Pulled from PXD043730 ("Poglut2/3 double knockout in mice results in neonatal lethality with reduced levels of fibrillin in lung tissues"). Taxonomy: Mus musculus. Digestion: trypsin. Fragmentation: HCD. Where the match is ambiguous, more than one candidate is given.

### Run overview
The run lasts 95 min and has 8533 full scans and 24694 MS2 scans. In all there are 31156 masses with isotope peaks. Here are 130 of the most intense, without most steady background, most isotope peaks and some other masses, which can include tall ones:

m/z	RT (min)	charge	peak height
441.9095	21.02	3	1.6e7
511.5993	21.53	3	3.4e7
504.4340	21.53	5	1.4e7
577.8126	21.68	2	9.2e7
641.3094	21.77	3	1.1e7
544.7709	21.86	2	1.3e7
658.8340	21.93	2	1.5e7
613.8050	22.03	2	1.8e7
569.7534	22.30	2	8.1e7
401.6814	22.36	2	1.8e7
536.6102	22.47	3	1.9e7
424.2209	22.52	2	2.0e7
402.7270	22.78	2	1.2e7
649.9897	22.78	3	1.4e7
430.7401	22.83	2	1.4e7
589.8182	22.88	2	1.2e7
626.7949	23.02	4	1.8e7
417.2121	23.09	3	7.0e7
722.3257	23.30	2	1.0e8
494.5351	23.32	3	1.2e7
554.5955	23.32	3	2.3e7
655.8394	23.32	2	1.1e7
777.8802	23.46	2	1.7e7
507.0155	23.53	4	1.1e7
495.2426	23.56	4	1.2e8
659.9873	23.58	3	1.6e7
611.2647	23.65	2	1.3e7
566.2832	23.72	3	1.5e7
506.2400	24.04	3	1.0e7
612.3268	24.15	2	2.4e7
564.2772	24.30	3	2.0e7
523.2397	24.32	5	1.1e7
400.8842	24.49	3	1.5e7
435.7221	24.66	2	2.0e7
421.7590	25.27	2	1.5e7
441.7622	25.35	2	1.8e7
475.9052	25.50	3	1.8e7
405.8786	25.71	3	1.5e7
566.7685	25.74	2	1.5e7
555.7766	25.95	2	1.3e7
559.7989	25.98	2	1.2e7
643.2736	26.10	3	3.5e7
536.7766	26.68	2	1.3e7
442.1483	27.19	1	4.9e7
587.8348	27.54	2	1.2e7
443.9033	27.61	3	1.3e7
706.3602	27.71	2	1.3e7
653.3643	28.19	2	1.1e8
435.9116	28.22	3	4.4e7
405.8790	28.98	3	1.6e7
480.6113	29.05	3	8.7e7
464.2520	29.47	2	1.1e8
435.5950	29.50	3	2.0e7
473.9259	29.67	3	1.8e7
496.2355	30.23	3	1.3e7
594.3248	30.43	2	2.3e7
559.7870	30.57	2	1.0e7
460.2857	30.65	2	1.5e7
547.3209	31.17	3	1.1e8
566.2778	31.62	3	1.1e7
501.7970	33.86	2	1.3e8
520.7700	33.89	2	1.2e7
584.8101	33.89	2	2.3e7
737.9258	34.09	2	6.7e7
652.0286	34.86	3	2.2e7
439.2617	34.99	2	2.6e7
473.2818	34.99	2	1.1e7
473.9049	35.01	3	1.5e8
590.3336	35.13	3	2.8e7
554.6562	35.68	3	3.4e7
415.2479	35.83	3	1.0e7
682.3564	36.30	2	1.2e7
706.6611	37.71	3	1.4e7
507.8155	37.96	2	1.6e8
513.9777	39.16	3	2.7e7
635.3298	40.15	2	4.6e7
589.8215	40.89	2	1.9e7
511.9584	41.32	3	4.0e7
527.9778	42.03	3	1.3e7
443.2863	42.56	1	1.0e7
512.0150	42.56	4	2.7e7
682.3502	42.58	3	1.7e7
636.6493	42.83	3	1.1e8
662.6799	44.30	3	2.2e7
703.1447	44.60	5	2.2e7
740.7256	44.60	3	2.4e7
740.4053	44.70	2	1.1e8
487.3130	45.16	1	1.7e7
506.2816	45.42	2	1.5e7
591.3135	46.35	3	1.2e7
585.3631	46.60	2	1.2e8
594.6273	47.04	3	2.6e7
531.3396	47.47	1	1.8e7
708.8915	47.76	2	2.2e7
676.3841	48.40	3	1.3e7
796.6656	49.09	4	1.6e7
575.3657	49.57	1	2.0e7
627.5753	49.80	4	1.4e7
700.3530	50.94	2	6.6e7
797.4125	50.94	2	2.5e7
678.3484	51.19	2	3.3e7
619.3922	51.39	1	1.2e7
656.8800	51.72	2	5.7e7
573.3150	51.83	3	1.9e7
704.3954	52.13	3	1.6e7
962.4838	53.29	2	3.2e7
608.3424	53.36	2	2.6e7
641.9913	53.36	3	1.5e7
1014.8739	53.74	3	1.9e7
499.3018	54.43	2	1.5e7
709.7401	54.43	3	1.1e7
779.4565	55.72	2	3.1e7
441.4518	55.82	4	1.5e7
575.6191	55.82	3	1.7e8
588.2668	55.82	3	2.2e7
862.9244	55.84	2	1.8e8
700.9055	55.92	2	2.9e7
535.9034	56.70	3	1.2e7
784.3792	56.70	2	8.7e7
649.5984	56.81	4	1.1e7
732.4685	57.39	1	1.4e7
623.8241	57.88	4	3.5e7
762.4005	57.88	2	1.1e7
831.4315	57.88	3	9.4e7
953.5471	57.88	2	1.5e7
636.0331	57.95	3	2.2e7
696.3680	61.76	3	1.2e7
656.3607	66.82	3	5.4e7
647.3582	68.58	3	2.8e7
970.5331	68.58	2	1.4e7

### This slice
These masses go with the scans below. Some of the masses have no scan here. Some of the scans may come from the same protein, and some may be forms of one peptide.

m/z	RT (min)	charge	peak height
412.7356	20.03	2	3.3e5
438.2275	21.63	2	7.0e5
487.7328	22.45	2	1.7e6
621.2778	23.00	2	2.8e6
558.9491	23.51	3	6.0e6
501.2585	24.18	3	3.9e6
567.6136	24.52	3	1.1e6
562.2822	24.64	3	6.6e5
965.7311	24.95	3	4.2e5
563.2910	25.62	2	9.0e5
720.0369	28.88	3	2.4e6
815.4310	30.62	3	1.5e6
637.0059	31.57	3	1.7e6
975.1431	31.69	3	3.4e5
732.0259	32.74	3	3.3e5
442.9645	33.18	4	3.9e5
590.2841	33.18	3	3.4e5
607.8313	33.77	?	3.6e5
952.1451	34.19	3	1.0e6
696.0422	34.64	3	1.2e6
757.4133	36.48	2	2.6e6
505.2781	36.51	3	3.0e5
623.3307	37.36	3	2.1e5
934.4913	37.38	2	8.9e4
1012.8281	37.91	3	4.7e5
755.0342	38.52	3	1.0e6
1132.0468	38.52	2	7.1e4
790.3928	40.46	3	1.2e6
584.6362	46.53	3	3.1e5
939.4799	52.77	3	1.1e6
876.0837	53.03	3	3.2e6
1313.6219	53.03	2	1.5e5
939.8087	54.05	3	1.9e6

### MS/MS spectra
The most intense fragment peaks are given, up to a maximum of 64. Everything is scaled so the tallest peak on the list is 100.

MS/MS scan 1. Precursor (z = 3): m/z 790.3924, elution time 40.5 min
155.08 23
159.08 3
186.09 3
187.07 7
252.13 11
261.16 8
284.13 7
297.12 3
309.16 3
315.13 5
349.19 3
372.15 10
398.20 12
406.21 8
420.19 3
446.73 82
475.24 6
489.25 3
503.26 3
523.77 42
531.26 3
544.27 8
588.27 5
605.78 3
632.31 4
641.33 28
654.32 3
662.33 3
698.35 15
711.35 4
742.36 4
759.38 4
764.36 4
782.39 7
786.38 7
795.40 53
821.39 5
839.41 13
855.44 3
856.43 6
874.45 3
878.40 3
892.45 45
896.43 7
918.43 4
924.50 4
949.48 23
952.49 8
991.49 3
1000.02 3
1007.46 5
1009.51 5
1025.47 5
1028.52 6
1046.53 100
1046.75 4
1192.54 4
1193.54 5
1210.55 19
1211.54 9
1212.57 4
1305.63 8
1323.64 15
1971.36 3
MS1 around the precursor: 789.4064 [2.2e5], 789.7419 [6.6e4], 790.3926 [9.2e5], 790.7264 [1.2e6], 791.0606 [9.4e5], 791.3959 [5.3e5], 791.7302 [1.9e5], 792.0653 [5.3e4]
Best candidate: GEQGPPGPTGFQGLPGPPGPPGEGGK
Certainty: 0.99
Close rivals: n/a
Source protein: Collagen alpha-2(V) chain (Col5a2, Q3U962)
Fragment assignments:
* 261.16 = y3
* 544.27 = y6
* 641.33 = y7
* 698.35 = y8
* 795.40 = y9
* 398.20 = y9++
* 892.45 = y10
* 446.73 = y10++
* 949.48 = y11
* 475.24 = y11++
* 1046.53 = y12
* 523.77 = y12++
* 187.07 = b2
* 315.13 = b3
* 372.15 = b4
* 821.39 = b9
* 878.40 = b10
* 1025.47 = b11
* 1210.55 = b13
* 1323.64 = b14
* 874.45 = y10-H2O
* 1028.52 = y12-H2O
* 297.12 = b3-H2O
* 1007.46 = b11-H2O
* 1192.54 = b13-H2O
* 1305.63 = b14-H2O
* 159.08 = a2
* 155.08 = internal-GP
* 186.09 = internal-QG
* 252.13 = internal-GPP
* 284.13 = internal-PGE
* 309.16 = internal-GPPG
* 349.19 = internal-PPGP
* 406.21 = internal-PGPPG
* 503.26 = internal-PGPPGP
* 531.26 = internal-PTGFQ
* 588.27 = internal-PTGFQG
* 1193.54 = b13-H2O M+1

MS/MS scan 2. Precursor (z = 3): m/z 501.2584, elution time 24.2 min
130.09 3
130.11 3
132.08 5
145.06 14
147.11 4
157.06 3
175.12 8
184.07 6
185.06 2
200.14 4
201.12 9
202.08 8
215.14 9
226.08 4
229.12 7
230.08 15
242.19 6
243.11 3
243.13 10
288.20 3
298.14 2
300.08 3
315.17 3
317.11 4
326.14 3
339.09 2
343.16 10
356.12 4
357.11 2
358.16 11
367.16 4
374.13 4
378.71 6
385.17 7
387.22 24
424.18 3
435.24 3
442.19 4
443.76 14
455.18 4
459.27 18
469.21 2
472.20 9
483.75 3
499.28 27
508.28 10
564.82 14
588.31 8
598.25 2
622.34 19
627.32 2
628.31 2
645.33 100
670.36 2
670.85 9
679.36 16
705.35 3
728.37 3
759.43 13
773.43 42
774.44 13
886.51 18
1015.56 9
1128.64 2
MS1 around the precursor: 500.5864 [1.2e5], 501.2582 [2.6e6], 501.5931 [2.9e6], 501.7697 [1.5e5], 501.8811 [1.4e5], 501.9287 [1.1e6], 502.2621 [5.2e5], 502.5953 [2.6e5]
Best candidate: GSNDLEIKGEGNIR
Certainty: 0.99
Close rivals: n/a
Source protein: Collagen alpha-2(V) chain (Col5a2, Q3U962)
Fragment assignments:
* 175.12 = y1
* 288.20 = y2
* 459.27 = y4
* 588.31 = y5
* 645.33 = y6
* 773.43 = y7
* 387.22 = y7++
* 886.51 = y8
* 443.76 = y8++
* 1015.56 = y9
* 508.28 = y9++
* 1128.64 = y10
* 564.82 = y10++
* 622.34 = y11++
* 679.36 = y12++
* 145.06 = b2
* 374.13 = b4
* 627.32 = y6-H2O
* 628.31 = y6-NH3
* 378.71 = y7-NH3++
* 499.28 = y9-H2O++
* 670.85 = y12-NH3++
* 356.12 = b4-H2O
* 357.11 = b4-NH3
* 469.21 = b5-H2O
* 598.25 = b6-H2O
* 184.07 = internal-SN-H2O
* 201.12 = internal-DL-CO
* 202.08 = internal-SN
* 215.14 = internal-LE-CO
* 229.12 = internal-DL
* 230.08 = internal-ND
* 242.19 = internal-IK
* 243.13 = internal-LE
* 315.17 = internal-KGE
* 317.11 = internal-SND
* 343.16 = internal-NDL
* 358.16 = internal-DLE
* 472.20 = internal-NDLE

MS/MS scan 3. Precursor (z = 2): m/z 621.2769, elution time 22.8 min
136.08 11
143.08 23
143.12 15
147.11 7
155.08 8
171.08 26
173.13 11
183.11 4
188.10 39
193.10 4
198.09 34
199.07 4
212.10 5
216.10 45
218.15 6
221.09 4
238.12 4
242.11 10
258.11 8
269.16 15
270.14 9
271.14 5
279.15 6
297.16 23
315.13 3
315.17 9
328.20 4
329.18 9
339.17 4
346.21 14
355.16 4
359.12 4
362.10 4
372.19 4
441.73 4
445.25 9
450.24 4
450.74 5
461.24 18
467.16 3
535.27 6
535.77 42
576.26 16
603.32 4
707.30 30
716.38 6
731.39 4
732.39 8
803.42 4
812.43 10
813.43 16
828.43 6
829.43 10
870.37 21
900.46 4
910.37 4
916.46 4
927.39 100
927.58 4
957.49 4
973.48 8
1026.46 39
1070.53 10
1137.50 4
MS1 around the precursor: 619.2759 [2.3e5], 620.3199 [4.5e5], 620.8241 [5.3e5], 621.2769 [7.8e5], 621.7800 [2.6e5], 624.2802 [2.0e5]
Best candidate: NTVGYMDDQAK
Certainty: 0.99
Close rivals: n/a
Source protein: Collagen alpha-2(V) chain (Col5a2, Q3U962)
Fragment assignments:
* 147.11 = y1
* 218.15 = y2
* 346.21 = y3
* 461.24 = y4
* 576.26 = y5
* 707.30 = y6
* 870.37 = y7
* 927.39 = y8
* 1026.46 = y9
* 216.10 = b2
* 315.17 = b3
* 372.19 = b4
* 328.20 = y3-H2O
* 329.18 = y3-NH3
* 910.37 = y8-NH3
* 198.09 = b2-H2O
* 199.07 = b2-NH3
* 297.16 = b3-H2O
* 355.16 = b4-NH3
* 188.10 = a2
* 193.10 = internal-GY-CO
* 221.09 = internal-GY
* 315.13 = internal-DQA
* 359.12 = internal-DDQ
* 362.10 = internal-MDD
* 467.16 = internal-GYMD
* 136.08 = imm Y

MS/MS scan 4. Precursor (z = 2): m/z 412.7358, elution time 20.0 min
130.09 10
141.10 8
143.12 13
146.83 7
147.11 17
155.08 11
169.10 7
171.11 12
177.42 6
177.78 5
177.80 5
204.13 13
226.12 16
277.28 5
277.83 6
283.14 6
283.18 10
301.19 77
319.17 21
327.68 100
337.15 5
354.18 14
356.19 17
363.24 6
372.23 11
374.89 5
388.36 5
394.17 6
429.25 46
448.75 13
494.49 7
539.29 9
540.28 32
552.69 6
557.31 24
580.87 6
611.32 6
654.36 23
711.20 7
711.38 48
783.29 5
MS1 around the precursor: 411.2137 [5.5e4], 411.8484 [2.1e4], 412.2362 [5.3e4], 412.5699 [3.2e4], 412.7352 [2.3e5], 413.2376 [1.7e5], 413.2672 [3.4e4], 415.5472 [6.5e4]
Best candidate: LGPQGAPGK
Certainty: 0.50
Close rivals: IGPQGAPGK - 0.50
Source protein: Collagen alpha-2(V) chain (Col5a2, Q3U962) (or a close relative)
Fragment assignments, assuming the first:
* 147.11 = y1
* 204.13 = y2
* 301.19 = y3
* 372.23 = y4
* 429.25 = y5
* 557.31 = y6
* 654.36 = y7
* 327.68 = y7++
* 711.38 = y8
* 356.19 = y8++
* 171.11 = b2
* 130.09 = y1-NH3
* 283.18 = y3-H2O
* 540.28 = y6-NH3
* 319.17 = y7-NH3++
* 143.12 = a2
* 141.10 = internal-AP-CO
* 155.08 = internal-GP
* 169.10 = internal-AP
* 226.12 = internal-PQ
* 283.14 = internal-GPQ
* 354.18 = internal-PQGA

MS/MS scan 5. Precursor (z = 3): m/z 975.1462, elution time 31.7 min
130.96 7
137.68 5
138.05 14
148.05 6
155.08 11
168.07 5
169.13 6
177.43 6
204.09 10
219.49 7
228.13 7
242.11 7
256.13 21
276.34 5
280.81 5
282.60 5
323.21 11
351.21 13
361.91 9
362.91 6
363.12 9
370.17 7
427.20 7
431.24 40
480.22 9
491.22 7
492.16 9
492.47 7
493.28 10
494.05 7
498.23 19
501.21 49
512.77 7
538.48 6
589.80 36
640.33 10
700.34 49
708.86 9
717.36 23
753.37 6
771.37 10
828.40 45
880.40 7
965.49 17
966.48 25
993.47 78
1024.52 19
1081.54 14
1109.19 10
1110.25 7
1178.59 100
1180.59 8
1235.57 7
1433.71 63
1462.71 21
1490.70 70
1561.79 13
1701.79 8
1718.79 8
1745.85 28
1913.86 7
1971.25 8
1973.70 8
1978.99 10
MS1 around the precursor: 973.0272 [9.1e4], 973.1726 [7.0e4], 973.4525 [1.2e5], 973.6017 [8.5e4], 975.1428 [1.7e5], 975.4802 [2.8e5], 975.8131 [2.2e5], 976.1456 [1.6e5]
Best candidate: GDRGDPGPAGLPGSQGAPGTPGPVGAPGDAGQR
Certainty: 0.90
Close rivals: n/a
Source protein: Collagen alpha-2(V) chain (Col5a2, Q3U962)
Fragment assignments:
* 431.24 = y4
* 700.34 = y7
* 771.37 = y8
* 828.40 = y9
* 1024.52 = y11
* 512.77 = y11++
* 1081.54 = y12
* 1178.59 = y13
* 589.80 = y13++
* 640.33 = y14++
* 1433.71 = y16
* 717.36 = y16++
* 1561.79 = y18
* 501.21 = b5
* 880.40 = b10
* 993.47 = b11
* 1490.70 = b17
* 1745.85 = b20
* 753.37 = y8-H2O
* 1180.59 = b28-H2O++
* 965.49 = a11
* 1462.71 = a17
* 155.08 = internal-PG
* 228.13 = internal-VGA
* 242.11 = internal-PGS
* 256.13 = internal-PGT
* 351.21 = internal-PGPV
* 370.17 = internal-PGSQ
* 427.20 = internal-PGSQG
* 493.28 = internal-PGPAGL
* 498.23 = internal-PGSQGA

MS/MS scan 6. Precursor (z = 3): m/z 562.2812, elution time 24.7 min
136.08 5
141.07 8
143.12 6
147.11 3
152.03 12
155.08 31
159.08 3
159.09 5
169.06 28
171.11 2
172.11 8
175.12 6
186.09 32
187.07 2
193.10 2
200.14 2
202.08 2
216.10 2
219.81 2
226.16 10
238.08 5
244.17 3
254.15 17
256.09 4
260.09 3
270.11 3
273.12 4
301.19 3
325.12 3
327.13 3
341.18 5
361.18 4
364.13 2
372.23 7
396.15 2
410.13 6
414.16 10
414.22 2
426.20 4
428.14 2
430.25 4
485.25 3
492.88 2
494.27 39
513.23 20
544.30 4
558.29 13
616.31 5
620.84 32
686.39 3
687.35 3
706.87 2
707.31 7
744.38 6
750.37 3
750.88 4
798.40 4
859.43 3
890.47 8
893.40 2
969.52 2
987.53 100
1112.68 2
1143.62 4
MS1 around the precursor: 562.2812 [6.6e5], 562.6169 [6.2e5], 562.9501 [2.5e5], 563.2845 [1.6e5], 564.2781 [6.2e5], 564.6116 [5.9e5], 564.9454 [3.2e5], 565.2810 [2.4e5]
Best candidate: GQSGDPGVPGFKGEAGPK
Certainty: 0.99
Close rivals: n/a
Source protein: Collagen alpha-2(V) chain (Col5a2, Q3U962)
Fragment assignments:
* 147.11 = y1
* 244.17 = y2
* 301.19 = y3
* 372.23 = y4
* 558.29 = y6
* 686.39 = y7
* 890.47 = y9
* 987.53 = y10
* 494.27 = y10++
* 1143.62 = y12
* 620.84 = y13++
* 706.87 = y15++
* 750.37 = y16++
* 186.09 = b2
* 273.12 = b3
* 226.16 = y2-H2O
* 969.52 = y10-H2O
* 169.06 = b2-NH3
* 256.09 = b3-NH3
* 428.14 = b5-NH3
* 155.08 = internal-PG
* 159.08 = internal-GE-CO
* 187.07 = internal-GE
* 216.10 = internal-QS
* 254.15 = internal-PGV
* 260.09 = internal-SGD
* 270.11 = internal-GDP
* 327.13 = internal-GDPG
* 430.25 = internal-PGFK

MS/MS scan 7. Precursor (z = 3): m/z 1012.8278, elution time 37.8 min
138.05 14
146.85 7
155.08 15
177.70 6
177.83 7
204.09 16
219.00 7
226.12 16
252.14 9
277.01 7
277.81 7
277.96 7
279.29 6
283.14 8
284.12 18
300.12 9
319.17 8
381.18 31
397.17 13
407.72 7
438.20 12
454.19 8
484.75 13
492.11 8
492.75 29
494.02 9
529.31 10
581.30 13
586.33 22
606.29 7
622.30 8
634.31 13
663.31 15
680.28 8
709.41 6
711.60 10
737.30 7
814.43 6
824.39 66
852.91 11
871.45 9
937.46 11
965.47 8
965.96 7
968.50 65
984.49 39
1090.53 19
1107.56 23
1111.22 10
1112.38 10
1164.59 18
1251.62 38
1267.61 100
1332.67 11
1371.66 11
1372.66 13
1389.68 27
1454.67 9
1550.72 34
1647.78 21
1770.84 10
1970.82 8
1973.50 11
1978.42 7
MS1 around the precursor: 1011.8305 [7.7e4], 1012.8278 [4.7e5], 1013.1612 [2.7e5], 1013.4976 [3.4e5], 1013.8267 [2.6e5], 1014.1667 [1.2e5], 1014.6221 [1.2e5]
Best candidate: GPQGLQGQQGGVGPAGPPGEP(ox)GEPGPMGPIGSR
Certainty: 0.50
Close rivals: GPQGLQGQQGGVGPAGPPGEPGEP(ox)GPMGPIGSR - 0.30; GPQGLQGQQGGVGPAGPPGEPGEPGPM(ox)GPIGSR - 0.05
Source protein: Collagen alpha-2(V) chain (Col5a2, Q3U962)
Fragment assignments, assuming the first:
* 319.17 = y3
* 529.31 = y5
* 586.33 = y6
* 814.43 = y8
* 407.72 = y8++
* 871.45 = y9
* 968.50 = y10
* 484.75 = y10++
* 1267.61 = y13
* 634.31 = y13++
* 1550.72 = y16
* 1647.78 = y17
* 824.39 = y17++
* 852.91 = y18++
* 965.47 = y21++
* 155.08 = b2
* 283.14 = b3
* 581.30 = b6
* 1107.56 = b12
* 1164.59 = b13
* 1332.67 = b15
* 1389.68 = b16
* 1090.53 = b12-NH3
* 1371.66 = b16-H2O
* 1372.66 = b16-NH3
* 226.12 = internal-PQ
* 252.14 = internal-GPP
* 284.12 = internal-PGE
* 300.12 = internal-GEP(ox)
* 381.18 = internal-PPGE
* 397.17 = internal-PGEP(ox)
* 454.19 = internal-PGEP(ox)G

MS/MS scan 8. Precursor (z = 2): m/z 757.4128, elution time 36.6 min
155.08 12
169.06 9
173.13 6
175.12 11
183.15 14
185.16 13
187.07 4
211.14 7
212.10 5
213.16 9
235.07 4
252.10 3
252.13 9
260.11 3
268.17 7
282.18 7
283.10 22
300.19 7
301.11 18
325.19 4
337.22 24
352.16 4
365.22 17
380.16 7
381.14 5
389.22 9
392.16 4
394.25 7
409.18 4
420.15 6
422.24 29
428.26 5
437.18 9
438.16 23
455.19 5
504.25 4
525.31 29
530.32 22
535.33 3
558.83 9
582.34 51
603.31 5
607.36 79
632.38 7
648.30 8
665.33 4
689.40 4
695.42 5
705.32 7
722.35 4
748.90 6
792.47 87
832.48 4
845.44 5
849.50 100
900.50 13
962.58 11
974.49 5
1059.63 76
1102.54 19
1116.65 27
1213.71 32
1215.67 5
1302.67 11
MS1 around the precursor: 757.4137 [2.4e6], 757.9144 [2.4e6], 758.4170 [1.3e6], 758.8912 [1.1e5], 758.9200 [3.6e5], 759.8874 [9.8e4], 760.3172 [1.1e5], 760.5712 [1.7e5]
Best candidate: EGNPGPLGPIGPPGVR
Certainty: 0.99
Close rivals: n/a
Source protein: Collagen alpha-2(V) chain (Col5a2, Q3U962)
Fragment assignments:
* 175.12 = y1
* 428.26 = y4
* 525.31 = y5
* 582.34 = y6
* 695.42 = y7
* 792.47 = y8
* 849.50 = y9
* 962.58 = y10
* 1059.63 = y11
* 530.32 = y11++
* 1116.65 = y12
* 558.83 = y12++
* 1213.71 = y13
* 607.36 = y13++
* 187.07 = b2
* 301.11 = b3
* 455.19 = b5
* 665.33 = b7
* 722.35 = b8
* 832.48 = y9-NH3
* 169.06 = b2-H2O
* 283.10 = b3-H2O
* 380.16 = b4-H2O
* 381.14 = b4-NH3
* 437.18 = b5-H2O
* 438.16 = b5-NH3
* 648.30 = b7-NH3
* 705.32 = b8-NH3
* 748.90 = precursor-NH3++
* 155.08 = internal-PG
* 183.15 = internal-PL-CO
* 211.14 = internal-PL
* 212.10 = internal-NP
* 252.13 = internal-PGP
* 268.17 = internal-GPL
* 325.19 = internal-GPLG
* 365.22 = internal-PGPL
* 422.24 = internal-PGPLG

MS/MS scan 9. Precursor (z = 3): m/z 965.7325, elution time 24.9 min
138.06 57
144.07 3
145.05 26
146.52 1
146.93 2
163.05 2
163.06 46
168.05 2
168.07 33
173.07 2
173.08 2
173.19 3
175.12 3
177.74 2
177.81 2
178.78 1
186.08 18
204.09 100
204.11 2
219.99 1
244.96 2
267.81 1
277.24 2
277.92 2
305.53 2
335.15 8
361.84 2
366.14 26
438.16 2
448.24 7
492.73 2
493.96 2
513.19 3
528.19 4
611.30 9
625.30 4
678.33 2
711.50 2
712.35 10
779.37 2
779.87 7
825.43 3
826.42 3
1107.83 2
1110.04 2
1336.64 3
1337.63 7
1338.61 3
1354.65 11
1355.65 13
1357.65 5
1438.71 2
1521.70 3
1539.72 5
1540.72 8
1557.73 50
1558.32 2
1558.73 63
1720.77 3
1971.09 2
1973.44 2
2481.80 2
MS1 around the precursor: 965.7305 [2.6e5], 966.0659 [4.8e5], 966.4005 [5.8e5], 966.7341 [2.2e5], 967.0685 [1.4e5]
Best candidate: EASQN(HexNAc2Hex7)LTYIC(cam)R
Certainty: 0.90
Close rivals: n/a
Source protein: Collagen alpha-2(V) chain (Col5a2, Q3U962)
Fragment assignments:
* 175.12 = y1
* 335.15 = y2
* 448.24 = y3
* 611.30 = y4
* 712.35 = y5
* 825.43 = y6
* 513.19 = b5-NH3
* 625.30 = b6-H2O
* 138.06 = HexNAc fragment oxonium
* 144.07 = HexNAc fragment oxonium
* 168.07 = HexNAc-2H2O oxonium
* 186.08 = HexNAc-H2O oxonium
* 204.09 = HexNAc oxonium
* 366.14 = HexHexNAc oxonium
* 528.19 = Hex2HexNAc oxonium
* 779.37 = Y1++
* 1354.65 = Y0
* 1557.73 = Y1
* 1355.65 = Y0 M+1
* 1558.73 = Y1 M+1

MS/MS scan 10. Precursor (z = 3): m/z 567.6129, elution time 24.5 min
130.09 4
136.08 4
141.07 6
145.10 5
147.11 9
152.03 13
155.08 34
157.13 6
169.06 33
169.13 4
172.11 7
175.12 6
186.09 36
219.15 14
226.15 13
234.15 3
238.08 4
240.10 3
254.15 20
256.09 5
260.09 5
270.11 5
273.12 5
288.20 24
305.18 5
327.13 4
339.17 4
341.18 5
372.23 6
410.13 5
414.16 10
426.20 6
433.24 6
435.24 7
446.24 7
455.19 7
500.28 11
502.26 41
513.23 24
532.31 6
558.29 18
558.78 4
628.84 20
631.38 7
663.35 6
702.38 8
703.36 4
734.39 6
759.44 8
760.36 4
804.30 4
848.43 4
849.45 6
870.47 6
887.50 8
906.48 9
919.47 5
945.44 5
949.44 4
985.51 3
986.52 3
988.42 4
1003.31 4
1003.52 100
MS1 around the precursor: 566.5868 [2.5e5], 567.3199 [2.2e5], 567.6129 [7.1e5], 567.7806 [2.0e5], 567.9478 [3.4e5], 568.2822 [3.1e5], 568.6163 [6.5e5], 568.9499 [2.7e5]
Best candidate: no reliable match

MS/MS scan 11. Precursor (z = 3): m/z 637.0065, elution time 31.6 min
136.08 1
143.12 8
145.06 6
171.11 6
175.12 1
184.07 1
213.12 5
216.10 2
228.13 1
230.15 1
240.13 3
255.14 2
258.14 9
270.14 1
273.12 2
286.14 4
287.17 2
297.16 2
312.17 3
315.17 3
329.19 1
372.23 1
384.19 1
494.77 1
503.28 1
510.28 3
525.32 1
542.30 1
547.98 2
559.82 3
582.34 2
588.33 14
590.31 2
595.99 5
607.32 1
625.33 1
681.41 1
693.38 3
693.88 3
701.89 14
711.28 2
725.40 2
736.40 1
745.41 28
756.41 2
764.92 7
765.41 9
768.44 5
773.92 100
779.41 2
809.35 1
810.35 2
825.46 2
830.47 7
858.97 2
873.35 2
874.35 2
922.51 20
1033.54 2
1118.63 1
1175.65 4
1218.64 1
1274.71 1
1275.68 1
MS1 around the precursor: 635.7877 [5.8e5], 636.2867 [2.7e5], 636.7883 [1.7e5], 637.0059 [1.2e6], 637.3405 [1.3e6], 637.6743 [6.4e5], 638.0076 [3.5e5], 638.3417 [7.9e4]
Best candidate: SGLGSQVGLM(cam)PGSVGPVGPR
Certainty: 0.45
Close rivals: n/a
Source protein: Collagen alpha-2(V) chain (Col5a2, Q3U962), if the peptide is right
Fragment assignments:
* 175.12 = y1
* 329.19 = y3
* 525.32 = y5
* 582.34 = y6
* 681.41 = y7
* 768.44 = y8
* 825.46 = y9
* 922.51 = y10
* 145.06 = b2
* 258.14 = b3
* 315.17 = b4
* 255.14 = y2-NH3
* 312.17 = y3-NH3
* 745.41 = y15-H2O++
* 240.13 = b3-H2O
* 297.16 = b4-H2O
* 384.19 = b5-H2O
* 230.15 = a3
* 287.17 = a4
* 228.13 = internal-GLG
* 273.12 = internal-GSQ

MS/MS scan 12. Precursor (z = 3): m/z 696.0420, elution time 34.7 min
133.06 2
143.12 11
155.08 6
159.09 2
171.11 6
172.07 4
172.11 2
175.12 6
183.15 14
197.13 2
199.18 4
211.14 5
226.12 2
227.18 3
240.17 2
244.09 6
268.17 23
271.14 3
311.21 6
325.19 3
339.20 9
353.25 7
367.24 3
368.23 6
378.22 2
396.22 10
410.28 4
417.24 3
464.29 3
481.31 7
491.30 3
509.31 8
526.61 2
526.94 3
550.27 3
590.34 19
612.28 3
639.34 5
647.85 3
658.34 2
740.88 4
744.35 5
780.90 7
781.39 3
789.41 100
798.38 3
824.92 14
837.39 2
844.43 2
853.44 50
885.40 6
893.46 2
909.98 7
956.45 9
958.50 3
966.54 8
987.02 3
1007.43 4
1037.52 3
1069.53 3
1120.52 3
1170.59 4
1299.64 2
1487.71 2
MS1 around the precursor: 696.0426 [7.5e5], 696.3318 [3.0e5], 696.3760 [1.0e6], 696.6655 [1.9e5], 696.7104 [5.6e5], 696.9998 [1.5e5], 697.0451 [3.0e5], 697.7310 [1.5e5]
Best candidate: LGPLGAPGEDGRP(ox)GPPGSIGIR
Certainty: 0.35
Close rivals: LGPLGAPGEDGRPGPP(ox)GSIGIR - 0.35
Source protein: Collagen alpha-2(V) chain (Col5a2, Q3U962), if the peptide is right
Fragment assignments, assuming the first:
* 175.12 = y1
* 966.54 = y10
* 590.34 = y12++
* 647.85 = y13++
* 740.88 = y15++
* 789.41 = y16++
* 824.92 = y17++
* 853.44 = y18++
* 909.98 = y19++
* 958.50 = y20++
* 987.02 = y21++
* 658.34 = y21+++
* 171.11 = b2
* 268.17 = b3
* 509.31 = b6
* 639.34 = y13-NH3++
* 780.90 = y16-NH3++
* 844.43 = y18-H2O++
* 491.30 = b6-H2O
* 143.12 = a2
* 240.17 = a3
* 481.31 = a6
* 155.08 = internal-GP
* 183.15 = internal-PL-CO
* 211.14 = internal-PL
* 226.12 = internal-GAP
* 325.19 = internal-GPLG
* 339.20 = internal-PLGA
* 612.28 = internal-PGEDGR

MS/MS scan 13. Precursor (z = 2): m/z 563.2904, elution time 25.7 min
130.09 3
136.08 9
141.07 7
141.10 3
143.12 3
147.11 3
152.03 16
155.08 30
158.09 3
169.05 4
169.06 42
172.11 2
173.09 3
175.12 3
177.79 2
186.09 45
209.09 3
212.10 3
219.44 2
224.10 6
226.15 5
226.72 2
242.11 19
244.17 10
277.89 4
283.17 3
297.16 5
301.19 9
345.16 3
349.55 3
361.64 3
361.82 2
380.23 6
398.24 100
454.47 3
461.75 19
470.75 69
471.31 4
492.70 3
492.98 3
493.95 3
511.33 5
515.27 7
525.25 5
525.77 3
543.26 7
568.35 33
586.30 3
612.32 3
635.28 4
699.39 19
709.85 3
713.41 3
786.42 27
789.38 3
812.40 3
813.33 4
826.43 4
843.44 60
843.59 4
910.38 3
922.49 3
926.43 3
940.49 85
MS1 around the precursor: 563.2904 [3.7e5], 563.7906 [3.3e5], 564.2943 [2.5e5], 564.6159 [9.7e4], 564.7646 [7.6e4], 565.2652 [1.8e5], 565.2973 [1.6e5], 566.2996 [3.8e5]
Best candidate: GQPGSMGLPGPK
Certainty: 0.99
Close rivals: n/a
Source protein: Collagen alpha-2(V) chain (Col5a2, Q3U962)
Fragment assignments:
* 147.11 = y1
* 244.17 = y2
* 301.19 = y3
* 398.24 = y4
* 511.33 = y5
* 568.35 = y6
* 699.39 = y7
* 786.42 = y8
* 843.44 = y9
* 940.49 = y10
* 470.75 = y10++
* 186.09 = b2
* 130.09 = y1-NH3
* 226.15 = y2-H2O
* 283.17 = y3-H2O
* 380.23 = y4-H2O
* 461.75 = y10-H2O++
* 525.77 = y11-H2O++
* 169.06 = b2-NH3
* 158.09 = a2
* 155.08 = internal-PG
* 224.10 = internal-PGS-H2O
* 242.11 = internal-PGS
* 543.26 = internal-PGSMGL

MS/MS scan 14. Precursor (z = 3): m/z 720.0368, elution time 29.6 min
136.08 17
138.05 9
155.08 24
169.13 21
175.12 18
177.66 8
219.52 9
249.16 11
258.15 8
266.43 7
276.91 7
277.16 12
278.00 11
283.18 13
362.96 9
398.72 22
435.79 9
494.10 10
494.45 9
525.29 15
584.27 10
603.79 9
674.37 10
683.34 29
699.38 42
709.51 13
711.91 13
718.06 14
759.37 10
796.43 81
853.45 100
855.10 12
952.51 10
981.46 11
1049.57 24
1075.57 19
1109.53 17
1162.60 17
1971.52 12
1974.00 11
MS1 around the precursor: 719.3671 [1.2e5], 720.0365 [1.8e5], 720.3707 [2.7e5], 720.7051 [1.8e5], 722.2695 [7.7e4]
Best candidate: GAPGKDGEVGPSGPVGPPGLAGER
Certainty: 0.90
Close rivals: n/a
Source protein: Collagen alpha-2(V) chain (Col5a2, Q3U962)
Fragment assignments:
* 175.12 = y1
* 699.38 = y7
* 796.43 = y8
* 398.72 = y8++
* 853.45 = y9
* 952.51 = y10
* 1049.57 = y11
* 525.29 = y11++
* 1109.53 = b13
* 603.79 = b14++
* 155.08 = internal-PG
* 283.18 = internal-PGK
* 584.27 = internal-PGKDGE

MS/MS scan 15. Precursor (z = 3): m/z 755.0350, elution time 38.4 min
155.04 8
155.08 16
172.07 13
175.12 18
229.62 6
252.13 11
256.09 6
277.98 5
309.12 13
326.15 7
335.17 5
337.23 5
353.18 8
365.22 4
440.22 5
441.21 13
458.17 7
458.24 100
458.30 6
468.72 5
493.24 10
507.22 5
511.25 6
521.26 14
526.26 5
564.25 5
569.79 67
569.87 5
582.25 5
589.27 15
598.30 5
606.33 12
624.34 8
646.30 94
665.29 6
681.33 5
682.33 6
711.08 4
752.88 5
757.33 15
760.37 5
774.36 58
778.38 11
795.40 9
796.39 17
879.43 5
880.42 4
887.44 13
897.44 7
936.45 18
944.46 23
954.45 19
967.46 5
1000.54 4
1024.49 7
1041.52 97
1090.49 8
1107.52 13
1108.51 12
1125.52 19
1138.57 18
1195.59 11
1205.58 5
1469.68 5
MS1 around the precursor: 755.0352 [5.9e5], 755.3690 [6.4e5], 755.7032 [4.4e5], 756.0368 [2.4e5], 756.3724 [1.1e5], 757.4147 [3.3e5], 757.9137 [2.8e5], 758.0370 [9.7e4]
Best candidate: GNPGPTGTIGDTGPPGLQGMPGER
Certainty: 0.99
Close rivals: n/a
Source protein: Collagen alpha-2(V) chain (Col5a2, Q3U962)
Fragment assignments:
* 175.12 = y1
* 458.24 = y4
* 229.62 = y4++
* 589.27 = y5
* 646.30 = y6
* 774.36 = y7
* 887.44 = y8
* 944.46 = y9
* 1041.52 = y10
* 521.26 = y10++
* 1138.57 = y11
* 569.79 = y11++
* 1195.59 = y12
* 598.30 = y12++
* 172.07 = b2
* 326.15 = b4
* 795.40 = b9
* 1125.52 = b13
* 441.21 = y4-NH3
* 757.33 = y7-NH3
* 1024.49 = y10-NH3
* 155.04 = b2-NH3
* 309.12 = b4-NH3
* 507.22 = b6-NH3
* 564.25 = b7-NH3
* 665.29 = b8-NH3
* 155.08 = internal-PG
* 252.13 = internal-PGP
* 353.18 = internal-PGPT
* 365.22 = internal-PPGL
* 511.25 = internal-PGPTGT

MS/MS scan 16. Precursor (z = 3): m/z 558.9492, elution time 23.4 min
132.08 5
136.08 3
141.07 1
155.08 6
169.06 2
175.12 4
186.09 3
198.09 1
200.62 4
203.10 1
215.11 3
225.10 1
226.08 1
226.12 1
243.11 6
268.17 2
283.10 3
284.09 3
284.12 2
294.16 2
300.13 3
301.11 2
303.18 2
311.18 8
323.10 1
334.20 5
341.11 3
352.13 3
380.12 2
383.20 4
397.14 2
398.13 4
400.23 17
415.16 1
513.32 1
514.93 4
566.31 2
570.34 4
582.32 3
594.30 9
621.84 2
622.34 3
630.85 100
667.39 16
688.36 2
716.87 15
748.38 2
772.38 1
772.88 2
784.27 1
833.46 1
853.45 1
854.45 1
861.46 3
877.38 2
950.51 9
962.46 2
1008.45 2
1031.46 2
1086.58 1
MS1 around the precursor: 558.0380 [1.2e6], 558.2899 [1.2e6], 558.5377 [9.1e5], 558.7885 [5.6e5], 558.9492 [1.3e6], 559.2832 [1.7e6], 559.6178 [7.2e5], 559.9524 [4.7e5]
Best candidate: GGQGDPGRPGEPGLPGAR
Certainty: 0.80
Close rivals: GANGDPGRPGEPGLPGAR - 0.20
Source protein: Collagen alpha-2(V) chain (Col5a2, Q3U962), if the peptide is right
Fragment assignments, assuming the first:
* 175.12 = y1
* 303.18 = y3
* 400.23 = y4
* 200.62 = y4++
* 513.32 = y5
* 570.34 = y6
* 667.39 = y7
* 334.20 = y7++
* 853.45 = y9
* 950.51 = y10
* 582.32 = y12++
* 630.85 = y13++
* 688.36 = y14++
* 716.87 = y15++
* 243.11 = b3
* 300.13 = b4
* 415.16 = b5
* 1008.45 = b11
* 383.20 = y4-NH3
* 621.84 = y13-H2O++
* 622.34 = y13-NH3++
* 772.38 = y16-NH3++
* 225.10 = b3-H2O
* 226.08 = b3-NH3
* 283.10 = b4-NH3
* 397.14 = b5-H2O
* 398.13 = b5-NH3
* 215.11 = a3
* 155.08 = internal-PG
* 186.09 = internal-GQ
* 226.12 = internal-PGA
* 268.17 = internal-PGL
* 284.12 = internal-PGE
* 301.11 = internal-QGD
* 311.18 = internal-PGR
* 594.30 = internal-PGRPGE
* 772.88 = y16-NH3++ M+1

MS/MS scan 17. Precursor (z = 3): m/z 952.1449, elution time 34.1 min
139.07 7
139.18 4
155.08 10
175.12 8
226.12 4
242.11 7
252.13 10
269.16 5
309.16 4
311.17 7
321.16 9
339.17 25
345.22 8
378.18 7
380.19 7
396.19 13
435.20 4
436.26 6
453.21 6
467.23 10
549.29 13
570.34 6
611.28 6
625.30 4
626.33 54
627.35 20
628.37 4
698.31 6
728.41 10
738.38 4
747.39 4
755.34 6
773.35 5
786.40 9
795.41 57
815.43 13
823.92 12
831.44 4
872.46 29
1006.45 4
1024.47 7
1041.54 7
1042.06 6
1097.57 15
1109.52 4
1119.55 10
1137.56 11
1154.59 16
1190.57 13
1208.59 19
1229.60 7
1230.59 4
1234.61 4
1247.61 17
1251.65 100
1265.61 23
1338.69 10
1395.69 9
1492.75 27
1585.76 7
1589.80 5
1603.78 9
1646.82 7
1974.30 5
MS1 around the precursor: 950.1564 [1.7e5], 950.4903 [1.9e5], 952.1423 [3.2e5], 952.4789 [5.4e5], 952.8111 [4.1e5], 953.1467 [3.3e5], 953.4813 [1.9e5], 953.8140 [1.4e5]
Best candidate: GPTGSAGTSGPPGLAGPPGSPGPQGSTGPQGIR
Certainty: 0.99
Close rivals: n/a
Source protein: Collagen alpha-2(V) chain (Col5a2, Q3U962)
Fragment assignments:
* 175.12 = y1
* 345.22 = y3
* 570.34 = y5
* 627.35 = y6
* 728.41 = y7
* 815.43 = y8
* 872.46 = y9
* 1097.57 = y11
* 549.29 = y11++
* 1154.59 = y12
* 1251.65 = y13
* 626.33 = y13++
* 1338.69 = y14
* 1395.69 = y15
* 1492.75 = y16
* 1589.80 = y17
* 795.41 = y17++
* 1646.82 = y18
* 823.92 = y18++
* 1041.54 = y23++
* 155.08 = b2
* 773.35 = b10
* 1024.47 = b13
* 1137.56 = b14
* 1208.59 = b15
* 1265.61 = b16
* 1603.78 = b20
* 1234.61 = y13-NH3
* 738.38 = y16-NH3++
* 786.40 = y17-H2O++
* 453.21 = b6-H2O
* 611.28 = b8-H2O
* 698.31 = b9-H2O
* 755.34 = b10-H2O
* 1006.45 = b13-H2O
* 1119.55 = b14-H2O
* 1190.57 = b15-H2O
* 1247.61 = b16-H2O
* 1585.76 = b20-H2O
* 226.12 = internal-PQ
* 242.11 = internal-SGP
* 252.13 = internal-GPP
* 309.16 = internal-GPPG
* 339.17 = internal-SGPP
* 380.19 = internal-PGPQ
* 396.19 = internal-PGSPG
* 436.26 = internal-PPGLA

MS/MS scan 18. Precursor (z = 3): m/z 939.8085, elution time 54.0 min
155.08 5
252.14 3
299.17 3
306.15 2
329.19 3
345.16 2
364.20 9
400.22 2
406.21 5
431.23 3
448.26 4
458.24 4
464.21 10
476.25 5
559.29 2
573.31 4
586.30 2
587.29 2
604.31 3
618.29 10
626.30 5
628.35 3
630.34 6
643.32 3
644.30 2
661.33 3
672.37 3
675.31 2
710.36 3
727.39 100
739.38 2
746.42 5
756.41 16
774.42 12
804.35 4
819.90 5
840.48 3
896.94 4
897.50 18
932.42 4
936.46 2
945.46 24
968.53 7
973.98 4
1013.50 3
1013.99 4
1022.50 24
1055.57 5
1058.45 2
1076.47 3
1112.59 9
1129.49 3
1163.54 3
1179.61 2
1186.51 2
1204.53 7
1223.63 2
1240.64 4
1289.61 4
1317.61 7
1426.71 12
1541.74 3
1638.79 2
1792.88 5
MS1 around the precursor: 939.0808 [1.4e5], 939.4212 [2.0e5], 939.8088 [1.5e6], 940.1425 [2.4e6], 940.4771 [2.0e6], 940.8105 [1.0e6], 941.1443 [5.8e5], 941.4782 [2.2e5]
Best candidate: GFTGLQGLPGPPGPN(deam)GEQGSAGIPGPFGPR
Certainty: 0.98
Close rivals: n/a
Source protein: Collagen alpha-2(V) chain (Col5a2, Q3U962)
Fragment assignments:
* 329.19 = y3
* 573.31 = y5
* 630.34 = y6
* 727.39 = y7
* 364.20 = y7++
* 840.48 = y8
* 897.50 = y9
* 968.53 = y10
* 1055.57 = y11
* 1112.59 = y12
* 1240.64 = y13
* 1426.71 = y15
* 1541.74 = y16
* 1638.79 = y17
* 819.90 = y17++
* 1792.88 = y19
* 896.94 = y19++
* 945.46 = y20++
* 973.98 = y21++
* 1022.50 = y22++
* 306.15 = b3
* 476.25 = b5
* 604.31 = b6
* 661.33 = b7
* 774.42 = b8
* 1179.61 = b13
* 710.36 = y7-NH3
* 1223.63 = y13-NH3
* 936.46 = y20-H2O++
* 1013.50 = y22-H2O++
* 1013.99 = y22-NH3++
* 345.16 = b4-H2O
* 458.24 = b5-H2O
* 586.30 = b6-H2O
* 643.32 = b7-H2O
* 644.30 = b7-NH3
* 756.41 = b8-H2O
* 448.26 = a5
* 746.42 = a8
* 155.08 = internal-PG
* 252.14 = internal-PGP
* 299.17 = internal-GLQ
* 400.22 = internal-TGLQ
* 406.21 = internal-PGPPG
* 464.21 = internal-PPGPN(deam)

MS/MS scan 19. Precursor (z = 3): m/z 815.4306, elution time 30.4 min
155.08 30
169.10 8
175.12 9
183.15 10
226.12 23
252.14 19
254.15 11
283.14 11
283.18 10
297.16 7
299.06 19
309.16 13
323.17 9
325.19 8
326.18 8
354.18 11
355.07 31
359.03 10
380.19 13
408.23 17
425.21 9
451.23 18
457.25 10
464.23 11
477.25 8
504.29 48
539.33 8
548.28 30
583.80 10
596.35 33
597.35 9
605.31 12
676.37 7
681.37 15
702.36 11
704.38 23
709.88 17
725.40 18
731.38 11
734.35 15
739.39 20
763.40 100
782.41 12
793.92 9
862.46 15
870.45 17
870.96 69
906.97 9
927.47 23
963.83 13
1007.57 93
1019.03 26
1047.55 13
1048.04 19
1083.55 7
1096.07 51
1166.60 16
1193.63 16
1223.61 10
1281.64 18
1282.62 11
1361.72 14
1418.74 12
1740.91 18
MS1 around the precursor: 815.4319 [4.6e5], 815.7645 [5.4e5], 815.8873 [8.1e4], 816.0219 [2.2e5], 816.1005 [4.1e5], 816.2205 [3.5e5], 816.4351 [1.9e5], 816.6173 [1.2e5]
Best candidate: VGPPGPAGAPGPAGPAGEPGKEGPPGLR
Certainty: 0.90
Close rivals: n/a
Source protein: Collagen alpha-2(V) chain (Col5a2, Q3U962)
Fragment assignments:
* 175.12 = y1
* 539.33 = y5
* 596.35 = y6
* 725.40 = y7
* 1007.57 = y10
* 504.29 = y10++
* 1193.63 = y12
* 1361.72 = y14
* 681.37 = y14++
* 1418.74 = y15
* 709.88 = y15++
* 793.92 = y17++
* 1740.91 = y19
* 870.96 = y19++
* 1019.03 = y23++
* 1047.55 = y24++
* 1096.07 = y25++
* 763.40 = y26+++
* 782.41 = y27+++
* 254.15 = b3
* 408.23 = b5
* 704.38 = b9
* 1083.55 = b14
* 155.08 = internal-GP
* 169.10 = internal-PA
* 226.12 = internal-GPA
* 252.14 = internal-GPP
* 283.14 = internal-GPAG
* 283.18 = internal-PGK
* 297.16 = internal-PAGA
* 309.16 = internal-GPPG
* 323.17 = internal-PGPA
* 380.19 = internal-PGPAG
* 451.23 = internal-PGPAGA
* 477.25 = internal-PPGPAG
* 1048.04 = y24++ M+1

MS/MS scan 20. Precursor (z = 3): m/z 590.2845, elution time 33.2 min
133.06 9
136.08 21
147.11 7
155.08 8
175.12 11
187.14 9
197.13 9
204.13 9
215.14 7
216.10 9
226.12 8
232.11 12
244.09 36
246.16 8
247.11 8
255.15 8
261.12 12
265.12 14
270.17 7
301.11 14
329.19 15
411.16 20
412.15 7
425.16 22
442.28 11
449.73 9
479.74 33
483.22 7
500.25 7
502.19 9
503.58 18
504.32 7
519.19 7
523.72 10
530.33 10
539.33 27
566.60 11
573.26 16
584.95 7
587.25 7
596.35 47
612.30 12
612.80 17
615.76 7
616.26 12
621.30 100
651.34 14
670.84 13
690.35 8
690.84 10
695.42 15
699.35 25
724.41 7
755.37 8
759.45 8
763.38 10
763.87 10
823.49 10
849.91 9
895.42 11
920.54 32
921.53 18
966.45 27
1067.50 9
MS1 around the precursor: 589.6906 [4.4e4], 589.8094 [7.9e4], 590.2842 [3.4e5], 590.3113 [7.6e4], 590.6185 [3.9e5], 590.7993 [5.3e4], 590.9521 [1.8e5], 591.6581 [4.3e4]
Best candidate: AGDQGVPGEPGAVGPLGPR with a calcium ion in place of two protons (+37.947 Da); the site is not settled
Certainty: 0.90
Close rivals: n/a
Source protein: Collagen alpha-2(V) chain (Col5a2, Q3U962)
Fragment assignments:
* 175.12 = y1
* 329.19 = y3
* 442.28 = y4
* 539.33 = y5
* 270.17 = y5++
* 596.35 = y6
* 695.42 = y7
* 823.49 = y9
* 920.54 = y10
* 621.30 = y13++
* 670.84 = y14++
* 699.35 = y15++
* 763.38 = y16++
* 566.60 = y18+++
* 244.09 = b3
* 255.15 = y2-NH3
* 612.30 = y13-H2O++
* 612.80 = y13-NH3++
* 690.35 = y15-H2O++
* 690.84 = y15-NH3++
* 411.16 = b5-H2O
* 412.15 = b5-NH3
* 216.10 = a3
* 155.08 = internal-PG
* 197.13 = internal-VP
* 226.12 = internal-PGA
* 301.11 = internal-GDQ

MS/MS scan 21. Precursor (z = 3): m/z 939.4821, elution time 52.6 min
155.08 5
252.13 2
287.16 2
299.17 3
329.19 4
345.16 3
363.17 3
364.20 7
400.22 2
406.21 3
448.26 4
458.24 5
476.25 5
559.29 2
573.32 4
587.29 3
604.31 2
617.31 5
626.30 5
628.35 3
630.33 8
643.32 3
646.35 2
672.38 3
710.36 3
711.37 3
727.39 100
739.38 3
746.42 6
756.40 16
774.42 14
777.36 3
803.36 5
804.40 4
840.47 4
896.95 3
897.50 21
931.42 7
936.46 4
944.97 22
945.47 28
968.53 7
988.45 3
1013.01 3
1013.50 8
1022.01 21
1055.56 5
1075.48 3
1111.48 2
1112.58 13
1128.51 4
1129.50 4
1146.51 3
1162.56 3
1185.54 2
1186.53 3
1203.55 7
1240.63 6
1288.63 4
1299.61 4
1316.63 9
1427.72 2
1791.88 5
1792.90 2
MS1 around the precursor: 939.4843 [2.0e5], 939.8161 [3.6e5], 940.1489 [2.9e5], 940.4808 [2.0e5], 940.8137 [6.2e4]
Against scan 18, this peptide measures about 0.98 Da lighter. The peaks in common include scan 18's y7, y7++, y8, y9, y10, y11, y12 and y13. Shifted by that mass, divided by the ion's charge: that scan's y19 to 1791.88, y20++ to 944.97, y22++ to 1022.01.
Best candidate: GFTGLQGLPGPPGPNGEQGSAGIPGPFGPR
Certainty: 0.99
Close rivals: n/a
Source protein: Collagen alpha-2(V) chain (Col5a2, Q3U962)
Fragment assignments:
* 329.19 = y3
* 573.32 = y5
* 287.16 = y5++
* 630.33 = y6
* 727.39 = y7
* 364.20 = y7++
* 840.47 = y8
* 897.50 = y9
* 968.53 = y10
* 1055.56 = y11
* 1112.58 = y12
* 1240.63 = y13
* 1791.88 = y19
* 944.97 = y20++
* 1022.01 = y22++
* 363.17 = b4
* 476.25 = b5
* 604.31 = b6
* 774.42 = b8
* 710.36 = y7-NH3
* 936.46 = y20-NH3++
* 1013.01 = y22-H2O++
* 1013.50 = y22-NH3++
* 345.16 = b4-H2O
* 458.24 = b5-H2O
* 587.29 = b6-NH3
* 643.32 = b7-H2O
* 756.40 = b8-H2O
* 448.26 = a5
* 746.42 = a8
* 155.08 = internal-PG
* 252.13 = internal-PGP
* 299.17 = internal-GLQ
* 400.22 = internal-TGLQ
* 406.21 = internal-PGPPG
* 945.47 = y20++ M+1

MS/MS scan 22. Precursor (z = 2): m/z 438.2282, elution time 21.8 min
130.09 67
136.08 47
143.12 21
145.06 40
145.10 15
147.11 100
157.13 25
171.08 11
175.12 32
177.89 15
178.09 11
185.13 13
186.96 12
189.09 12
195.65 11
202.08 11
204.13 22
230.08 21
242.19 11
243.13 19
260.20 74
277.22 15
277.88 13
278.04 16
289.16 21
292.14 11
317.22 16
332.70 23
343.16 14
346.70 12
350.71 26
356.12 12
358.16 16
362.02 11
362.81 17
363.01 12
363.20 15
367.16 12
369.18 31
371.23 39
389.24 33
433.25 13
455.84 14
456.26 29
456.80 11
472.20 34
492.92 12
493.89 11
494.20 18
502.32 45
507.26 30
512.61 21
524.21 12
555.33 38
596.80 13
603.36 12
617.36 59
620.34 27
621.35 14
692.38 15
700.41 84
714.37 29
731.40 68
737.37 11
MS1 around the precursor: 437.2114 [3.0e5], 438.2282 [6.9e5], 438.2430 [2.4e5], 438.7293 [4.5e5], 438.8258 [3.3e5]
Relative to scan 2, the neutral mass is about 626.31 Da lighter. The peaks in common include scan 2's b2. Moved by the same mass: scan 2's y7 to 147.11 (y1 here), y8 to 260.20 (y2 here), y9 to 389.24 (y3 here), y10 to 502.32 (y4 here).
Best candidate: GSNDLEIK
Certainty: 0.99
Close rivals: n/a
Source protein: Collagen alpha-2(V) chain (Col5a2, Q3U962)
Fragment assignments:
* 147.11 = y1
* 260.20 = y2
* 389.24 = y3
* 502.32 = y4
* 617.36 = y5
* 731.40 = y6
* 145.06 = b2
* 130.09 = y1-NH3
* 242.19 = y2-H2O
* 371.23 = y3-H2O
* 714.37 = y6-NH3
* 356.12 = b4-H2O
* 343.16 = internal-NDL
* 358.16 = internal-DLE
* 472.20 = internal-NDLE

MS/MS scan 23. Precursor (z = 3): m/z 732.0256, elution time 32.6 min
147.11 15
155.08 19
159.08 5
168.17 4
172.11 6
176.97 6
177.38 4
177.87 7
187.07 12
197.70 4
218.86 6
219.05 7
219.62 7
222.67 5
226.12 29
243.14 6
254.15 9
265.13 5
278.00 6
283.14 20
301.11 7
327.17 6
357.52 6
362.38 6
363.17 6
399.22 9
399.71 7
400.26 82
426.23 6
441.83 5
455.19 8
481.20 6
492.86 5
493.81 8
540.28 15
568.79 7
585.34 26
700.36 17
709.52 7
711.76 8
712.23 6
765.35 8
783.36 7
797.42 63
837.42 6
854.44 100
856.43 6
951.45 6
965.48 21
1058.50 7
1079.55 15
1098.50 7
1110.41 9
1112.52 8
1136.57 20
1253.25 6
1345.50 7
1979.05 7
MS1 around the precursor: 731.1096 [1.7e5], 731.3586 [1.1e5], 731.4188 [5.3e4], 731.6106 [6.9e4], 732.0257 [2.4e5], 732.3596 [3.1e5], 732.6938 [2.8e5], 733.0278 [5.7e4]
Best candidate: GENGPTGAVGFAGPQGPDGQPGVK
Certainty: 0.99
Close rivals: n/a
Source protein: Collagen alpha-2(V) chain (Col5a2, Q3U962)
Fragment assignments:
* 147.11 = y1
* 400.26 = y4
* 585.34 = y6
* 700.36 = y7
* 797.42 = y8
* 399.22 = y8++
* 854.44 = y9
* 1079.55 = y11
* 540.28 = y11++
* 1136.57 = y12
* 568.79 = y12++
* 187.07 = b2
* 301.11 = b3
* 455.19 = b5
* 783.36 = b9
* 1058.50 = b12
* 837.42 = y9-NH3
* 965.48 = y10-NH3
* 765.35 = b9-H2O
* 1098.50 = b13-NH3
* 159.08 = a2
* 155.08 = internal-GP
* 226.12 = internal-PQ
* 254.15 = internal-PGV
* 283.14 = internal-GPQ
* 327.17 = internal-PTGA

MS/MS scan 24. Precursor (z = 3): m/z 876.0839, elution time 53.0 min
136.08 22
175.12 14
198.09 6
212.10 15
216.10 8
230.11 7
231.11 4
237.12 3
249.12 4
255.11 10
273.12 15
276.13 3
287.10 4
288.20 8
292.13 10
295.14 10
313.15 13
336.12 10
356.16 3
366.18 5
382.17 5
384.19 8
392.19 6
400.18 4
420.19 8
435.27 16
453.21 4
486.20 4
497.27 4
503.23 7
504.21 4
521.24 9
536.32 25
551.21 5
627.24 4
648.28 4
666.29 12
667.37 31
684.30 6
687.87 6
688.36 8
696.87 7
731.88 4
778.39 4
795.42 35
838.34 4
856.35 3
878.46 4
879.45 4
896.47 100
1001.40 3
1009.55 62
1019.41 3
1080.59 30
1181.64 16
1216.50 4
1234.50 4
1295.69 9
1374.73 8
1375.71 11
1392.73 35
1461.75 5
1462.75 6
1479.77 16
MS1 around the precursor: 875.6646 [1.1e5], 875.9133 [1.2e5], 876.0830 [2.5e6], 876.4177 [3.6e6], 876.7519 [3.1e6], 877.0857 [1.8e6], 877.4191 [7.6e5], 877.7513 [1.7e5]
Best candidate: GSQFTYGDYQSPNTAITQMTFLR
Certainty: 0.99
Close rivals: n/a
Source protein: Collagen alpha-2(V) chain (Col5a2, Q3U962)
Fragment assignments:
* 175.12 = y1
* 288.20 = y2
* 435.27 = y3
* 536.32 = y4
* 667.37 = y5
* 795.42 = y6
* 896.47 = y7
* 1009.55 = y8
* 1080.59 = y9
* 1181.64 = y10
* 1295.69 = y11
* 1392.73 = y12
* 696.87 = y12++
* 1479.77 = y13
* 273.12 = b3
* 420.19 = b4
* 521.24 = b5
* 684.30 = b6
* 856.35 = b8
* 1019.41 = b9
* 1234.50 = b11
* 778.39 = y6-NH3
* 878.46 = y7-H2O
* 879.45 = y7-NH3
* 1374.73 = y12-H2O
* 1375.71 = y12-NH3
* 687.87 = y12-H2O++
* 688.36 = y12-NH3++
* 1461.75 = y13-H2O
* 1462.75 = y13-NH3
* 731.88 = y13-NH3++
* 255.11 = b3-H2O
* 503.23 = b5-H2O
* 504.21 = b5-NH3
* 666.29 = b6-H2O
* 838.34 = b8-H2O
* 1001.40 = b9-H2O
* 1216.50 = b11-H2O
* 392.19 = a4
* 198.09 = internal-SQ-H2O
* 212.10 = internal-PN
* 216.10 = internal-SQ
* 230.11 = internal-TQ
* 231.11 = internal-FT-H2O
* 249.12 = internal-FT
* 276.13 = internal-QF
* 292.13 = internal-YQ
* 295.14 = internal-QSP-H2O
* 313.15 = internal-QSP
* 336.12 = internal-YGD
* 384.19 = internal-PNTA
* 400.18 = internal-SPNT
* 497.27 = internal-PNTAI
* 136.08 = imm Y

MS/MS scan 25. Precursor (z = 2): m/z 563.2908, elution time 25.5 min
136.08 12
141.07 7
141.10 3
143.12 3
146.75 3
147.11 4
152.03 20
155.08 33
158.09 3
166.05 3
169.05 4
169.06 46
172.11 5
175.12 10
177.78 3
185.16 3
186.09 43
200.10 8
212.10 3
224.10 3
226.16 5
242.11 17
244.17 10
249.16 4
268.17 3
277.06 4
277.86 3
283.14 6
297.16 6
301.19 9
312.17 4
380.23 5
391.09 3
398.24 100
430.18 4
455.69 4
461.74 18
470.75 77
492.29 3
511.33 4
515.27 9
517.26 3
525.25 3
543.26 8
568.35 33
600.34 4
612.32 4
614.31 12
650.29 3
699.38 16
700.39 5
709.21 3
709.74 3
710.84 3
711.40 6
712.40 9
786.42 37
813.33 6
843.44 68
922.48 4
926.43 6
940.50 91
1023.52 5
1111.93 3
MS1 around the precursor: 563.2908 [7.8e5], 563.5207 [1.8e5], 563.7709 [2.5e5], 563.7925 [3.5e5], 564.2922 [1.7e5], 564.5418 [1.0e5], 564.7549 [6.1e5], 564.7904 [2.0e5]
The same precursor as scan 13 and at about the same time. The peaks in common include that scan's y4, y5, y6, y7, y8, y9, y10 and y10++.
Best candidate: GQPGSMGLPGPK
Certainty: 0.99
Close rivals: n/a
Source protein: Collagen alpha-2(V) chain (Col5a2, Q3U962)
Fragment assignments:
* 147.11 = y1
* 244.17 = y2
* 301.19 = y3
* 398.24 = y4
* 511.33 = y5
* 568.35 = y6
* 699.38 = y7
* 786.42 = y8
* 843.44 = y9
* 940.50 = y10
* 470.75 = y10++
* 186.09 = b2
* 283.14 = b3
* 226.16 = y2-H2O
* 380.23 = y4-H2O
* 922.48 = y10-H2O
* 461.74 = y10-H2O++
* 169.06 = b2-NH3
* 158.09 = a2
* 155.08 = internal-PG
* 224.10 = internal-PGS-H2O
* 242.11 = internal-PGS
* 268.17 = internal-GLP
* 430.18 = internal-PGSMG
* 543.26 = internal-PGSMGL

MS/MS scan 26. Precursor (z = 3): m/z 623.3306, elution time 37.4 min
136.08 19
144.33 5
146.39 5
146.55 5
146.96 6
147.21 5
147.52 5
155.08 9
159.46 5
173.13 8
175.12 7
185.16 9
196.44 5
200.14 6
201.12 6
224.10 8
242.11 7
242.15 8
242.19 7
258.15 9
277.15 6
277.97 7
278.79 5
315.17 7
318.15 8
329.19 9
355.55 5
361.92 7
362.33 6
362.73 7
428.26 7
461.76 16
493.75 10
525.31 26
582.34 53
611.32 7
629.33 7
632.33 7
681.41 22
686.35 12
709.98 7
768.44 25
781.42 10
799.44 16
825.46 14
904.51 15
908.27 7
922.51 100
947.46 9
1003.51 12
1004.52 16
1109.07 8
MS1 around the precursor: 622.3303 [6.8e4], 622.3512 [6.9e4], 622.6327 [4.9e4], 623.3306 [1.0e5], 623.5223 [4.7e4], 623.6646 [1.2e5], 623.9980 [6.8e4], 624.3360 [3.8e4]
Best candidate: SGLGSQVGLM(ox)PGSVGPVGPR
Certainty: 0.99
Close rivals: n/a
Source protein: Collagen alpha-2(V) chain (Col5a2, Q3U962)
Fragment assignments:
* 175.12 = y1
* 329.19 = y3
* 428.26 = y4
* 525.31 = y5
* 582.34 = y6
* 681.41 = y7
* 768.44 = y8
* 825.46 = y9
* 922.51 = y10
* 461.76 = y10++
* 258.15 = b3
* 315.17 = b4
* 629.33 = b7
* 686.35 = b8
* 799.44 = b9
* 904.51 = y10-H2O
* 611.32 = b7-H2O
* 781.42 = b9-H2O
* 155.08 = internal-PG
* 224.10 = internal-PGS-H2O
* 242.11 = internal-PGS
* 318.15 = internal-GLM(ox)

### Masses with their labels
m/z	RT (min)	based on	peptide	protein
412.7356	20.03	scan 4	LGPQGAPGK (I or L uncertain)	Col5a2 (or a close relative)
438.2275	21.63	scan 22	GSNDLEIK	Col5a2
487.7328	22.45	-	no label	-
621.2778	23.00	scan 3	NTVGYMDDQAK	Col5a2
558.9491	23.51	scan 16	GGQGDPGRPGEPGLPGAR (uncertain)	Col5a2, if the peptide is right
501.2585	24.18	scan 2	GSNDLEIKGEGNIR	Col5a2
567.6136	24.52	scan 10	no label	-
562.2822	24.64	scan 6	GQSGDPGVPGFKGEAGPK	Col5a2
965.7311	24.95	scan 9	EASQN(HexNAc2Hex7)LTYIC(cam)R	Col5a2
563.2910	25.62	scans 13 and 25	GQPGSMGLPGPK	Col5a2
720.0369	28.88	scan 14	GAPGKDGEVGPSGPVGPPGLAGER	Col5a2
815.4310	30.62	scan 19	VGPPGPAGAPGPAGPAGEPGKEGPPGLR	Col5a2
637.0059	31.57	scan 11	SGLGSQVGLM(cam)PGSVGPVGPR (only a guess)	Col5a2, if the peptide is right
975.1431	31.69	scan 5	GDRGDPGPAGLPGSQGAPGTPGPVGAPGDAGQR	Col5a2
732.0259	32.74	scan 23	GENGPTGAVGFAGPQGPDGQPGVK	Col5a2
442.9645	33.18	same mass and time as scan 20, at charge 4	AGDQGVPGEPGAVGPLGPR with a calcium ion in place of two protons (+37.947 Da); the site is not settled	Col5a2
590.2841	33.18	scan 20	AGDQGVPGEPGAVGPLGPR with a calcium ion in place of two protons (+37.947 Da) (unlocalised)	Col5a2
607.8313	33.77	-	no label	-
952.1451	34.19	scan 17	GPTGSAGTSGPPGLAGPPGSPGPQGSTGPQGIR	Col5a2
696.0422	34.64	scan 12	LGPLGAPGEDGRP(ox)GPPGSIGIR (only a guess)	Col5a2, if the peptide is right
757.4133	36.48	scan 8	EGNPGPLGPIGPPGVR	Col5a2
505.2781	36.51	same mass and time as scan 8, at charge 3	EGNPGPLGPIGPPGVR	Col5a2
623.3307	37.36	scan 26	SGLGSQVGLM(ox)PGSVGPVGPR	Col5a2
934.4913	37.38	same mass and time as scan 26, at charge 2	SGLGSQVGLM(ox)PGSVGPVGPR	Col5a2
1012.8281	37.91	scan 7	GPQGLQGQQGGVGPAGPPGEP(ox)GEPGPMGPIGSR (site uncertain)	Col5a2
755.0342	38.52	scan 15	GNPGPTGTIGDTGPPGLQGMPGER	Col5a2
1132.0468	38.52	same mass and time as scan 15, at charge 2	GNPGPTGTIGDTGPPGLQGMPGER	Col5a2
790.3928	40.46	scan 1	GEQGPPGPTGFQGLPGPPGPPGEGGK	Col5a2
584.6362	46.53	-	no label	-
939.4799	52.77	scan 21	GFTGLQGLPGPPGPNGEQGSAGIPGPFGPR	Col5a2
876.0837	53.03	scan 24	GSQFTYGDYQSPNTAITQMTFLR	Col5a2
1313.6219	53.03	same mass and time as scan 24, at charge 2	GSQFTYGDYQSPNTAITQMTFLR	Col5a2
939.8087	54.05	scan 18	GFTGLQGLPGPPGPN(deam)GEQGSAGIPGPFGPR	Col5a2

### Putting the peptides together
- Scans 1, 2, 3, 4, 5, 6, 7, 8, 9, 13, 14, 15, 17, 18, 19, 20, 21, 22, 23, 24, 25 and 26: 20 peptides of Collagen alpha-2(V) chain (Col5a2, Q3U962). These scans cover residues 200-252, 345-353, 430-480, 607-618, 640-708, 742-765, 835-858, 915-942, 1066-1098, 1144-1173, 1185-1200, 1367-1389, 1394-1415 and 1425-1438 of its 1497 residues. 1 of the peptides could also come from a close relative. Scans 11, 12 and 16 may belong here too.